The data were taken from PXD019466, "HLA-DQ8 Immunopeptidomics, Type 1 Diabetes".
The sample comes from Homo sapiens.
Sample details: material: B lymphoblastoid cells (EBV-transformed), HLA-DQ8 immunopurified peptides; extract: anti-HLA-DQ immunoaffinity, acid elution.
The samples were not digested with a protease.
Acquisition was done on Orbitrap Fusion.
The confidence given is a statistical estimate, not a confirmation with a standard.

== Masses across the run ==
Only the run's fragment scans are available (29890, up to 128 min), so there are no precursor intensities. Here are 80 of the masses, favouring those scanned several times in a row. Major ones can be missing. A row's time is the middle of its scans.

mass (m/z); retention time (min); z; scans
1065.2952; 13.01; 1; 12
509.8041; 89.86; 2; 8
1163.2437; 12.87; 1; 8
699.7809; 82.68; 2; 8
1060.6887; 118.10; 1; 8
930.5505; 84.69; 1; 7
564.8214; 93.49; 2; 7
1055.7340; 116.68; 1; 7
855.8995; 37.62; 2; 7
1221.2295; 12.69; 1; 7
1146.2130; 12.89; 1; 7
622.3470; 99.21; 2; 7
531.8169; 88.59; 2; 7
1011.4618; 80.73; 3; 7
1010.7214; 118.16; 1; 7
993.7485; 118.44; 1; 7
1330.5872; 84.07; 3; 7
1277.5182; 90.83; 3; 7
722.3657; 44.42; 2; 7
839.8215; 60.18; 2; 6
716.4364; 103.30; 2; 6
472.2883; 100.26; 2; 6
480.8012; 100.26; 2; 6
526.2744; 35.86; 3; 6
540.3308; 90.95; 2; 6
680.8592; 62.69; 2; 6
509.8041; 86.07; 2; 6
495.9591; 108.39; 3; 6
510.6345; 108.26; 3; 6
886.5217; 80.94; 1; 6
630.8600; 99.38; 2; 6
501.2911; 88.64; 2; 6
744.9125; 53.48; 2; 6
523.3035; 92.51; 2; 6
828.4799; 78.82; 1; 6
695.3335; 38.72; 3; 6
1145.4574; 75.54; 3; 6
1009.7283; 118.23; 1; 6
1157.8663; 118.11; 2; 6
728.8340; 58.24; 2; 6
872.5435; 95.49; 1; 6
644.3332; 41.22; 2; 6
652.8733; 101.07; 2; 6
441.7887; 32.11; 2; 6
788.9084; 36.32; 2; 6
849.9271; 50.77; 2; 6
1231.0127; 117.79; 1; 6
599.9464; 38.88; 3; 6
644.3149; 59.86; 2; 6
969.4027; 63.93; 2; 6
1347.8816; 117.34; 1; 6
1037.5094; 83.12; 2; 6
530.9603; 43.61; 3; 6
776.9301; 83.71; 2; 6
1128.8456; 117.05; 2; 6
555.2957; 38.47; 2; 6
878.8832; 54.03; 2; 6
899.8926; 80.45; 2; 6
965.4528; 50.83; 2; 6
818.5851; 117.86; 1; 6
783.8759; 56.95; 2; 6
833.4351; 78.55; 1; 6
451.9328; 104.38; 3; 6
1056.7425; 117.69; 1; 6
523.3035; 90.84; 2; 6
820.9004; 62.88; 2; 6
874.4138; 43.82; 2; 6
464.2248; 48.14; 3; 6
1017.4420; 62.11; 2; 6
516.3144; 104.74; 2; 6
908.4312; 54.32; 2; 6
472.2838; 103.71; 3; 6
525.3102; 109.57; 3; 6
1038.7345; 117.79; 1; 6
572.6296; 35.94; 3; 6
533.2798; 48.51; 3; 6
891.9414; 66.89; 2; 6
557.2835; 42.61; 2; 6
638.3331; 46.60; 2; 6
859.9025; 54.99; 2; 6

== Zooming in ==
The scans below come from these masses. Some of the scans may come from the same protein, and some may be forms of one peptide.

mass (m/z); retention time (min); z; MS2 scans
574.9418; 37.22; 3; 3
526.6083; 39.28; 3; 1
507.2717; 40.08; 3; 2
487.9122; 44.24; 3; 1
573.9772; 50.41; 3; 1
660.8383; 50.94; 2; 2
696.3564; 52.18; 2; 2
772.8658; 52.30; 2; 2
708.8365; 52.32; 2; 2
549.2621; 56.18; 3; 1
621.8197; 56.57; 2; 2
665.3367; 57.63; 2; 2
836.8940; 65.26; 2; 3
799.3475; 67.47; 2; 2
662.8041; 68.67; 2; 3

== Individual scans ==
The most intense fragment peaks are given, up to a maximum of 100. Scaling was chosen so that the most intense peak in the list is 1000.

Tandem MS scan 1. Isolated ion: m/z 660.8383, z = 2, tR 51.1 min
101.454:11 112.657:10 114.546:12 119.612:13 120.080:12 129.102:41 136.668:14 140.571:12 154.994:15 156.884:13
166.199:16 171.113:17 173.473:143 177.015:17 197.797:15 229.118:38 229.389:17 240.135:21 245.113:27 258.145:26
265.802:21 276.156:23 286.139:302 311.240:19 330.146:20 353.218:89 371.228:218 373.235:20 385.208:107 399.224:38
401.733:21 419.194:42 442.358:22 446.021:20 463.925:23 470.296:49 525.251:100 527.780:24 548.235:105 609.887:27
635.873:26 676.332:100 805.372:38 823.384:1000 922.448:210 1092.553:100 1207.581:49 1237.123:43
Ions assigned:
276.156	y2 +KE
823.384	y7
922.448	y8 +V
1092.553	y10 +GL
1207.581	y11 +D
229.118	b2 +LD
286.139	b3 +G
399.224	b4 +L
805.372	y7-H2O
258.145	a3
371.228	a4
171.113	int(GL)
385.208	int(DGLV)
419.194	int(PSYA)
548.235	int(PSYAE)
676.332	int(PSYAEK)
Hits:
* LDGLVPSYAEKE	99%

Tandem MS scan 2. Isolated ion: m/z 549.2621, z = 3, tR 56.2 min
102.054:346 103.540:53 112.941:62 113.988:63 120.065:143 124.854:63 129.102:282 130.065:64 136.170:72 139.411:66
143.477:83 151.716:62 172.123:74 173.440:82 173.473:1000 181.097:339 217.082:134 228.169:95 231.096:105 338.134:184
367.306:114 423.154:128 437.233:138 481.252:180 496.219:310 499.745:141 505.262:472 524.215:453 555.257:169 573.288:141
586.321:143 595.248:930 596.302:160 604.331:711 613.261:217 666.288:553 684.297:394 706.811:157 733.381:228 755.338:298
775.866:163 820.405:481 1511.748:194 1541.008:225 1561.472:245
Ions assigned:
120.065	y1 +T
505.262	y4 +KEQ
604.331	y5 +V
733.381	y6 +E
820.405	y7 +S
613.261	b5
684.297	b6 +A
755.338	b7 +A
231.096	y2-NH3
586.321	y5-H2O
338.134	b3-H2O
524.215	b4-H2O
595.248	b5-H2O
666.288	b6-H2O
102.054	a1
217.082	int(SE)
228.169	int(VK)
555.257	int(PEWAA)
Hits:
* EPEWAAAASEVKEQT	99%

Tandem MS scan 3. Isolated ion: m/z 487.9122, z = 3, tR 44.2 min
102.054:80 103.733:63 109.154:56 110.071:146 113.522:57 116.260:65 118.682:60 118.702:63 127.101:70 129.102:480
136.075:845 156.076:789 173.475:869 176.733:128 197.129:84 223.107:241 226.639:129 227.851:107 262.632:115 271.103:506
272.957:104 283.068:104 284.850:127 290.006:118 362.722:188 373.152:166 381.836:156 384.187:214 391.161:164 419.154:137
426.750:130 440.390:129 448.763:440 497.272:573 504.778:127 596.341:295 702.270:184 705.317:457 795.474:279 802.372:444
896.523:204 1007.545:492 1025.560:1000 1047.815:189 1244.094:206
Ions assigned:
156.076	y1 +H
271.103	y2 +D
384.187	y3 +L
497.272	y4 +L
596.341	y5 +V
362.722	y6++ +K
795.474	y7 +A
896.523	y8 +T
448.763	y8++
1025.560	y9 +E
1007.545	y9-H2O
504.778	y9-NH3++
419.154	b4-H2O
102.054	a1
110.071	immonium H
136.075	immonium Y
Hits:
* EGSYETAKVLLDH	99%

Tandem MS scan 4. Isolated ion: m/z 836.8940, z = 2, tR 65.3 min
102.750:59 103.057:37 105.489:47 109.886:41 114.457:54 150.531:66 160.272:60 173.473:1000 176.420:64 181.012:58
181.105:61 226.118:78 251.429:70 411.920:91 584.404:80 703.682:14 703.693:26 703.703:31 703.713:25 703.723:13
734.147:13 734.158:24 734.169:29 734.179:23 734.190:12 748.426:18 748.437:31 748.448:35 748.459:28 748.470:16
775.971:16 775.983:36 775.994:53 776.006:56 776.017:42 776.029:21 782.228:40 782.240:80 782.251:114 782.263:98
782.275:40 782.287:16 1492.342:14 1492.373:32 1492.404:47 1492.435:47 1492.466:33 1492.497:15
Ions assigned: no assignments
Hits: unknown

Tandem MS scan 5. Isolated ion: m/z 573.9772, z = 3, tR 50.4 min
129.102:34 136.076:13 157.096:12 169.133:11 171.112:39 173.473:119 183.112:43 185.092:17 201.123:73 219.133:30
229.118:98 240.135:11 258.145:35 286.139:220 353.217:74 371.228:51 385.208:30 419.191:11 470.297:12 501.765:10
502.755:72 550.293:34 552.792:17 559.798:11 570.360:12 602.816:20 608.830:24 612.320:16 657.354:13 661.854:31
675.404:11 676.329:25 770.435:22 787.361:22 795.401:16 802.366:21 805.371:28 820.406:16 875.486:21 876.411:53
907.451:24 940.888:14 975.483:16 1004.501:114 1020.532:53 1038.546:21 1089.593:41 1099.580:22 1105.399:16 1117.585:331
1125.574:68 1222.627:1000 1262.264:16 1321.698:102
Compared with scan 1, this peptide measures about 399.25 Da heavier. Shared peaks include scan 1's b2 and b3. Moved by the same mass: scan 1's y2 to 675.404 (y6 here), y7 to 1222.627 (y11 here), y8 to 1321.698 (y12 here).
Ions assigned:
219.133	y2 +IS
675.404	y6
875.486	y8 +AE
1038.546	y9 +Y
1125.574	y10 +S
1222.627	y11 +P
1321.698	y12 +V
229.118	b2 +LD
286.139	b3 +G
1020.532	y9-H2O
602.816	y11-H2O++
795.401	y15-NH3++
201.123	a2
258.145	a3
157.096	int(PS-CO)
171.112	int(GL)
185.092	int(PS)
385.208	int(DGLV)
419.191	int(PSYA)
676.329	int(PSYAEK)
136.076	immonium Y
Hits:
* LDGLVPSYAEKEAKIS	99%

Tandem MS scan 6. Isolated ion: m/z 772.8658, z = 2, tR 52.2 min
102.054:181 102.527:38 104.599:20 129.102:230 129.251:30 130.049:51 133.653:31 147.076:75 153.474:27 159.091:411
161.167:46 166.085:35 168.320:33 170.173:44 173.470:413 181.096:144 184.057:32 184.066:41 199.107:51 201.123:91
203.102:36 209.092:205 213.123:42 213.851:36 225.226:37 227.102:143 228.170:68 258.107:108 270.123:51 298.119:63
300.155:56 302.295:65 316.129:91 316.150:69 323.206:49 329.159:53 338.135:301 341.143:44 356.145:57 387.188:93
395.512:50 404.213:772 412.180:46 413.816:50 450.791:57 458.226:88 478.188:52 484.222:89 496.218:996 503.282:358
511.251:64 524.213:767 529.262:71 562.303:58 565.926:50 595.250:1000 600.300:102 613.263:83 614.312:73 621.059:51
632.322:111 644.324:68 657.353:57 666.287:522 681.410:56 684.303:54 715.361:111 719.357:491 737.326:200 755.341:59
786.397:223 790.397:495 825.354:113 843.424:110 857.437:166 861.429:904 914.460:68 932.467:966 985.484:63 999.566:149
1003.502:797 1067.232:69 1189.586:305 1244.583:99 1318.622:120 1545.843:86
Compared with scan 2, this peptide measures about 101.05 Da lighter. Recurring here: scan 2's b5, b6 and b7. Shifted by that mass: scan 2's y4 to 404.213 (y3 here), y5 to 503.282 (y4 here), y6 to 632.322 (y5 here), y7 to 719.357 (y6 here).
Ions assigned:
147.076	y1 +Q
404.213	y3 +KE
503.282	y4 +V
632.322	y5 +E
719.357	y6 +S
790.397	y7 +A
861.429	y8 +A
932.467	y9 +A
1003.502	y10 +A
1189.586	y11 +W
1318.622	y12 +E
227.102	b2 +EP
356.145	b3 +E
613.263	b5 +WA
684.303	b6 +A
755.341	b7 +A
130.049	y1-NH3
258.107	y2-H2O
387.188	y3-NH3
614.312	y5-H2O
843.424	y8-H2O
914.460	y9-H2O
458.226	y9-NH3++
985.484	y10-H2O
209.092	b2-H2O
338.135	b3-H2O
524.213	b4-H2O
595.250	b5-H2O
666.287	b6-H2O
737.326	b7-H2O
102.054	a1
199.107	a2
228.170	int(VK)
298.119	int(EW-H2O)
316.129	int(EW)
316.150	int(SEV)
329.159	int(WAA)
159.091	immonium W
Hits:
* EPEWAAAASEVKEQ	99%

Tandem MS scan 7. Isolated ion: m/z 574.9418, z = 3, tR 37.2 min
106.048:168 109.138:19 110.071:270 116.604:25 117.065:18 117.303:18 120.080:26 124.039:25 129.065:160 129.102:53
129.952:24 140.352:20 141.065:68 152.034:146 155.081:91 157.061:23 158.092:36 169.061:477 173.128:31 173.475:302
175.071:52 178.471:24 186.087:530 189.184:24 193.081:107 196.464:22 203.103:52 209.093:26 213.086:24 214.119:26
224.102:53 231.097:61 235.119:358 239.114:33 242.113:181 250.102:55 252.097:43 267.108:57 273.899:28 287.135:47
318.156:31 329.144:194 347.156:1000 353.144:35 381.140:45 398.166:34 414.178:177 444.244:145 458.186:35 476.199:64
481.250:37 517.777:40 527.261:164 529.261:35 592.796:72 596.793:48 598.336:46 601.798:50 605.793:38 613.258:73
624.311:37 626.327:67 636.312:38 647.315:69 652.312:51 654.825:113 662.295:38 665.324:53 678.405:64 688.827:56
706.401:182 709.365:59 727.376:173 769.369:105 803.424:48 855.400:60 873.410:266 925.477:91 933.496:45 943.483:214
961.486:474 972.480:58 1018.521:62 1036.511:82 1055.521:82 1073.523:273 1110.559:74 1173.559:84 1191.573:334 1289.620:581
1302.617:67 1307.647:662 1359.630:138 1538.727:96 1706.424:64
Ions assigned:
106.048	y1 +S
193.081	y2 +S
250.102	y3 +G
347.156	y4 +P
476.199	y5 +E
613.258	y6 +H
873.410	y8 +LF
972.480	y9 +V
1073.523	y10 +T
605.793	y11++ +H
1307.647	y12 +P
769.369	y14++ +TE
186.087	b2 +GQ
287.135	b3 +T
1110.559	b10
624.311	b11++ +H
688.827	b12++ +E
175.071	y2-H2O
329.144	y4-H2O
458.186	y5-H2O
855.400	y8-H2O
1055.521	y10-H2O
596.793	y11-H2O++
1289.620	y12-H2O
169.061	b2-NH3
398.166	b4-H2O
1359.630	b12-NH3
158.092	a2
155.081	int(PG)
203.103	int(TE-CO)
213.086	int(TE-H2O)
224.102	int(PGS-H2O)
231.097	int(TE)
235.119	int(PH)
239.114	int(HT)
242.113	int(PGS)
267.108	int(HE)
414.178	int(FHE)
527.261	int(LFHE)
110.071	immonium H
120.080	immonium F
Hits:
* GQTEPHTVLFHEPGSS	99%

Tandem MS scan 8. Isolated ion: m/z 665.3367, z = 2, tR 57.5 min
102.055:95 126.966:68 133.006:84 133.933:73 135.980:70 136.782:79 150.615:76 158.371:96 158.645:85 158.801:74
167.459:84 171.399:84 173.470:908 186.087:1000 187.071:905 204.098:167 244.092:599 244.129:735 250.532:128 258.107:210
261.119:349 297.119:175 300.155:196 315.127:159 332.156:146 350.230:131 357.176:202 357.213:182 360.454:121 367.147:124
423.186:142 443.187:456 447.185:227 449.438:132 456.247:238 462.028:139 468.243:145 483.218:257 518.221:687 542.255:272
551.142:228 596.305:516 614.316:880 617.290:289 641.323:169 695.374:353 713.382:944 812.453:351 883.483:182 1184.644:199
Ions assigned:
204.098	y2 +QG
261.119	y3 +G
447.185	y5 +GE
518.221	y6 +A
617.290	y7 +V
244.129	b3 +SGV
357.213	b4 +L
614.316	b7 +EGA
713.382	b8 +V
812.453	b9 +V
883.483	b10 +A
186.087	y2-H2O
187.071	y2-NH3
244.092	y3-NH3
468.243	b5-H2O
596.305	b7-H2O
695.374	b8-H2O
258.107	int(EGA)
297.119	int(EGQ-H2O)
300.155	int(LEG)
315.127	int(EGQ)
357.176	int(EGAV)
102.055	immonium E
Hits:
* SGVLEGAVVAGEGQG	99%

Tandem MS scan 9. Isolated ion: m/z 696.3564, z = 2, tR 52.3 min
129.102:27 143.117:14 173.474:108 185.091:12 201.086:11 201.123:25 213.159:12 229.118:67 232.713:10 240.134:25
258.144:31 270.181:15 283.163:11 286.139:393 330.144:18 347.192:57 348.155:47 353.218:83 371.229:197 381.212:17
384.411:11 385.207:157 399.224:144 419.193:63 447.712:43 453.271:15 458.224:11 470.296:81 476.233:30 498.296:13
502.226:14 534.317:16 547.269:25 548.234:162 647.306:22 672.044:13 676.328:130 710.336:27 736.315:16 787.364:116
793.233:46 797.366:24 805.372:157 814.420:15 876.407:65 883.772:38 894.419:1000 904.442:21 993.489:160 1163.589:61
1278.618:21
Against scan 1, this peptide measures about 71.04 Da heavier. Recurring here: scan 1's b2, b3 and b4. Moved by the same mass: scan 1's y2 to 347.192 (y3 here), y7 to 894.419 (y8 here), y8 to 993.489 (y9 here), y10 to 1163.589 (y11 here), y11 to 1278.618 (y12 here).
Ions assigned:
347.192	y3 +KEA
476.233	y4 +E
547.269	y5 +A
710.336	y6 +Y
797.366	y7 +S
894.419	y8 +P
447.712	y8++
993.489	y9 +V
1163.589	y11 +GL
1278.618	y12 +D
229.118	b2 +LD
286.139	b3 +G
399.224	b4 +L
498.296	b5 +V
201.086	y2-H2O
458.224	y4-H2O
876.407	y8-H2O
381.212	b4-H2O
201.123	a2
258.144	a3
371.229	a4
470.296	a5
185.091	int(PS)
213.159	int(LV)
270.181	int(GLV)
330.144	int(PSY-H2O)
348.155	int(PSY)
385.207	int(DGLV)
419.193	int(PSYA)
548.234	int(PSYAE)
676.328	int(PSYAEK)
Hits:
* LDGLVPSYAEKEA	99%

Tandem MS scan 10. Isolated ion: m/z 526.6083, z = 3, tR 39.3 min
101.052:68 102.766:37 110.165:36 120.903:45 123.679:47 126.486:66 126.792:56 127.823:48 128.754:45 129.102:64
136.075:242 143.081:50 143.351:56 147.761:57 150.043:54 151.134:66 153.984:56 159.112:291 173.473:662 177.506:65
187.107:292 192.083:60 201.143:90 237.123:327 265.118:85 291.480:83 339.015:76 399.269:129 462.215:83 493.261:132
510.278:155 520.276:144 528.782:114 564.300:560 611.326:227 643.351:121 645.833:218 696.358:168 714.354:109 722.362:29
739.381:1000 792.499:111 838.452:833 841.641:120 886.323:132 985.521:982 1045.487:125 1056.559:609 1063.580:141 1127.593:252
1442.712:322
Ions assigned:
510.278	y4
611.326	y5 +T
739.381	y6 +Q
838.452	y7 +V
985.521	y8 +F
493.261	y8++
1056.559	y9 +A
528.782	y9++
1127.593	y10 +A
564.300	y10++
645.833	y11++ +Y
696.358	y12++ +T
187.107	b2 +VS
159.112	a2
143.081	int(AA)
237.123	int(TY-CO)
265.118	int(TY)
136.075	immonium Y
Hits:
* VSTYAAFVQTHRPT	99%

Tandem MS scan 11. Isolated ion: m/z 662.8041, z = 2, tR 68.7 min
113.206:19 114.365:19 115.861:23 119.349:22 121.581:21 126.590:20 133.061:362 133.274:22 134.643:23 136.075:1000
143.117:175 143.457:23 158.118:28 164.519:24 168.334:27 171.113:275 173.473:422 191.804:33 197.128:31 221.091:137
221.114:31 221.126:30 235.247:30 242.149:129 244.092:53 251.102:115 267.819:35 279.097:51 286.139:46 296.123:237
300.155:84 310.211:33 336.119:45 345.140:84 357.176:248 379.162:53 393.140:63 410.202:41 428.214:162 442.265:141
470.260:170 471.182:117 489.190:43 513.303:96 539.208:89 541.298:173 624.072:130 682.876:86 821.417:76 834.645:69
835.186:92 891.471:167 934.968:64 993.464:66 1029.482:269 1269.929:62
Ions assigned:
133.061	y2 +GG
296.123	y3 +Y
539.208	y6 +AGD
171.113	b2 +GL
242.149	b3 +A
357.176	b4 +D
470.260	b5 +L
541.298	b6 +A
1029.482	b12
393.140	y4-H2O
143.117	a2
442.265	a5
513.303	a6
221.091	int(YG)
244.092	int(AGD)
251.102	int(DY-CO)
279.097	int(DY)
300.155	int(LAD)
336.119	int(GDY)
345.140	int(TAGD)
136.075	immonium Y
Hits:
* GLADLAGSTAGDYGG	99%

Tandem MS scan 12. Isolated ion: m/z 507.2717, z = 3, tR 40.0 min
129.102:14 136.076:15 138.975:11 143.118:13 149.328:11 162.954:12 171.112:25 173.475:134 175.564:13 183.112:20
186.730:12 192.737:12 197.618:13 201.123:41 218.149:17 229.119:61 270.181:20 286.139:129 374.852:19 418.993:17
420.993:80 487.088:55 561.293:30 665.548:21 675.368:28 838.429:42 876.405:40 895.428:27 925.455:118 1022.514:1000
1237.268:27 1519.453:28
Relative to scan 9, this peptide measures about 128.10 Da heavier. Recurring here: that scan's b2 and b3. Shifted by that mass: that scan's y5 to 675.368 (y6 here), y6 to 838.429 (y7 here), y7 to 925.455 (y8 here), y8 to 1022.514 (y9 here).
Ions assigned:
218.149	y2 +AK
675.368	y6
838.429	y7 +Y
925.455	y8 +S
1022.514	y9 +P
561.293	y10++ +V
229.119	b2 +LD
286.139	b3 +G
129.102	y1-H2O
201.123	a2
143.118	int(GL-CO)
171.112	int(GL)
270.181	int(GLV)
136.076	immonium Y
Hits:
* LDGLVPSYAEKEAK	99%

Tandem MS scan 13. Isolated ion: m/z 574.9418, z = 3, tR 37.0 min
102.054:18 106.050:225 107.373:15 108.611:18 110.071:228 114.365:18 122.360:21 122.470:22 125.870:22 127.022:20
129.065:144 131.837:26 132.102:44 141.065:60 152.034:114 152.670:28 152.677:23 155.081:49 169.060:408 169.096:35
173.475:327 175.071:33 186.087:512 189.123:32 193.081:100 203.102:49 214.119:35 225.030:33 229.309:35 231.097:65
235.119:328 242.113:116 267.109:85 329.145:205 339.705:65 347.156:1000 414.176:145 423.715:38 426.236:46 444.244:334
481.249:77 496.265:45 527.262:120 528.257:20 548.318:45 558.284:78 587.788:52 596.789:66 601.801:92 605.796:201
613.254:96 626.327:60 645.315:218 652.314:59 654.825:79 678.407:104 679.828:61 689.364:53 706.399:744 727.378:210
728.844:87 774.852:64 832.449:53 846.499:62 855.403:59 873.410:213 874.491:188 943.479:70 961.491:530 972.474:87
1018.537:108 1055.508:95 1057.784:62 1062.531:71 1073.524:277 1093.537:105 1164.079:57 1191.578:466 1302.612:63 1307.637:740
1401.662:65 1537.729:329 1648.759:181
The same precursor as scan 7 and at about the same time. Recurring here: scan 7's y2, y4, y6, y8, y9, y10, y11++ and y12.
Ions assigned:
106.050	y1 +S
193.081	y2 +S
347.156	y4 +PG
613.254	y6 +HE
873.410	y8 +LF
972.474	y9 +V
1073.524	y10 +T
605.796	y11++ +H
1307.637	y12 +P
1537.729	y14 +TE
186.087	b2 +GQ
175.071	y2-H2O
329.145	y4-H2O
855.403	y8-H2O
1055.508	y10-H2O
528.257	y10-H2O++
596.789	y11-H2O++
645.315	y12-H2O++
1648.759	y15-NH3
169.060	b2-NH3
1093.537	b10-NH3
679.828	b12-H2O++
728.844	b13-NH3++
155.081	int(PG)
203.102	int(TE-CO)
231.097	int(TE)
235.119	int(PH)
242.113	int(PGS)
267.109	int(HE)
414.176	int(FHE)
527.262	int(LFHE)
548.318	int(PHTVL)
102.054	immonium E
110.071	immonium H
Hits:
* GQTEPHTVLFHEPGSS	99%

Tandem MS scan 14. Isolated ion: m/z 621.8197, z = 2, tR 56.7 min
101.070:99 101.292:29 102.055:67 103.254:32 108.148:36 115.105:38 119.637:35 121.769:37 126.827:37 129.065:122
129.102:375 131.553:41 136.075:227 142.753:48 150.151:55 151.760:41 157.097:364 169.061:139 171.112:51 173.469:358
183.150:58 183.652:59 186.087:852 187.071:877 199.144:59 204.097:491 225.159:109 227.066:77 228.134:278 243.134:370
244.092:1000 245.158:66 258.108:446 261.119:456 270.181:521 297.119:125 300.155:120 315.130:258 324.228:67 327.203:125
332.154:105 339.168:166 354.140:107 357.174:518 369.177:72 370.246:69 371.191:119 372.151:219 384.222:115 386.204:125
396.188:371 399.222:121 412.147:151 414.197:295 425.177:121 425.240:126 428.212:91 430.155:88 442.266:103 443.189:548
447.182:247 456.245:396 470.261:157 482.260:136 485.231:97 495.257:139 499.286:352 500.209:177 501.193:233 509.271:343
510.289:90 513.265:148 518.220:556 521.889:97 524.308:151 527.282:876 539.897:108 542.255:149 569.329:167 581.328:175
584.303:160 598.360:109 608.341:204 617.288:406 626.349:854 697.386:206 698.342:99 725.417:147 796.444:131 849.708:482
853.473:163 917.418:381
Compared with scan 8, the neutral mass is about 87.03 Da lighter. Recurring here: that scan's y2, y3, y5, y6 and y7. Moved by the same mass: that scan's b3 to 157.097 (b2 here), b4 to 270.181 (b3 here), b7 to 527.282 (b6 here), b8 to 626.349 (b7 here), b9 to 725.417 (b8 here).
Ions assigned:
204.097	y2 +QG
261.119	y3 +G
447.182	y5 +GE
518.220	y6 +A
617.288	y7 +V
157.097	b2 +GV
270.181	b3 +L
399.222	b4 +E
456.245	b5 +G
527.282	b6 +A
626.349	b7 +V
725.417	b8 +V
853.473	b10 +AG
186.087	y2-H2O
187.071	y2-NH3
244.092	y3-NH3
372.151	y4-H2O
430.155	y5-NH3
500.209	y6-H2O
501.193	y6-NH3
698.342	y8-H2O
509.271	b6-H2O
608.341	b7-H2O
129.102	a2
499.286	a6
129.065	int(GA)
171.112	int(AV)
199.144	int(VV)
228.134	int(GAV)
243.134	int(LE)
258.108	int(EGA)
297.119	int(EGQ-H2O)
300.155	int(LEG)
315.130	int(EGQ)
327.203	int(GAVV)
357.174	int(EGAV)
371.191	int(LEGA)
101.070	immonium Q
102.055	immonium E
Hits:
* GVLEGAVVAGEGQG	99%

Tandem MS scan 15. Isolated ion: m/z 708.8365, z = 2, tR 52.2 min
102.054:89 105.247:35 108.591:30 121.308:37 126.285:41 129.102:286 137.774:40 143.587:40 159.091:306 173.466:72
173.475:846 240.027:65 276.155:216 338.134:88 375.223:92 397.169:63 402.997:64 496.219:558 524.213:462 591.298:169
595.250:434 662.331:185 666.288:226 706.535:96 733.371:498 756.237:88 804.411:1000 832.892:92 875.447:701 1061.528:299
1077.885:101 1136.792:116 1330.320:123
Compared with scan 6, the neutral mass is about 128.06 Da lighter. Moved by the same mass: scan 6's y3 to 276.155 (y2 here), y4 to 375.223 (y3 here), y6 to 591.298 (y5 here), y7 to 662.331 (y6 here), y8 to 733.371 (y7 here).
Ions assigned:
276.155	y2 +KE
375.223	y3 +V
591.298	y5 +SE
662.331	y6 +A
733.371	y7 +A
804.411	y8 +A
875.447	y9 +A
1061.528	y10 +W
338.134	b3-H2O
524.213	b4-H2O
595.250	b5-H2O
666.288	b6-H2O
102.054	a1
159.091	immonium W
Hits:
* EPEWAAAASEVKE	99%

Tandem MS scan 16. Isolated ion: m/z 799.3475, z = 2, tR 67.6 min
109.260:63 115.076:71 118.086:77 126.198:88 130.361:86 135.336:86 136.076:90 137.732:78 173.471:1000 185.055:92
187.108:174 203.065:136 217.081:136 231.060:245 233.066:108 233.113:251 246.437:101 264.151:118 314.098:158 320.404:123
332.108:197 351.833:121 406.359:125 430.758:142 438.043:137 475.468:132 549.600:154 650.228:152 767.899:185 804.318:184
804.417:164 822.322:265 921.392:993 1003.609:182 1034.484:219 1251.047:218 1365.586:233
Ions assigned:
118.086	y1 +V
233.113	y2 +D
231.060	b2 +DD
822.322	b7
921.392	b8 +V
1034.484	b9 +L
1365.586	b12 +DSE
804.318	b7-H2O
203.065	a2
314.098	int(DSE-H2O)
332.108	int(DSE)
Hits:
* DDSFDKNVLDSEDV	90%

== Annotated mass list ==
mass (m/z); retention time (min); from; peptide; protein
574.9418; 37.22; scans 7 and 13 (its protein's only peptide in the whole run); GQTEPHTVLFHEPGSS; SEMA7A (rests on one peptide)
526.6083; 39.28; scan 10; VSTYAAFVQTHRPT; HLA-DPA1
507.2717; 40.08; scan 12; LDGLVPSYAEKEAK; ANTXR2
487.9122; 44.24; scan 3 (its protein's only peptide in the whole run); EGSYETAKVLLDH; NOTCH1 (rests on one peptide)
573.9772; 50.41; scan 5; LDGLVPSYAEKEAKIS; ANTXR2
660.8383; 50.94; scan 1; LDGLVPSYAEKE; ANTXR2
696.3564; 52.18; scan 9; LDGLVPSYAEKEA; ANTXR2
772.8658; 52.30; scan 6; EPEWAAAASEVKEQ; PDIA6
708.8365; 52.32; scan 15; EPEWAAAASEVKE; PDIA6
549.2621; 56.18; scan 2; EPEWAAAASEVKEQT; PDIA6
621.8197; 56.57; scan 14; GVLEGAVVAGEGQG; TMEM119
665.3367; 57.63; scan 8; SGVLEGAVVAGEGQG; TMEM119
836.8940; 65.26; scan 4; unassigned; -
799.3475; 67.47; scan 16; DDSFDKNVLDSEDV; PDIA6
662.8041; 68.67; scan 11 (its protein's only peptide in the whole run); GLADLAGSTAGDYGG; SLC16A3 (rests on one peptide)

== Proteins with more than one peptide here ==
- Scans 1, 5, 9 and 12: 4 peptides of Anthrax toxin receptor 2 (ANTXR2, P58335). These scans cover residues 151-166 of its 489 residues.
- Scans 2, 6, 15 and 16: 4 peptides of Protein disulfide-isomerase A6 (PDIA6, Q15084). These scans cover residues 167-180 and 197-211 of its 440 residues.
- Scans 8 and 14: 2 peptides of Transmembrane protein 119 (TMEM119, Q4V9L6). These scans cover residues 237-251 of its 283 residues.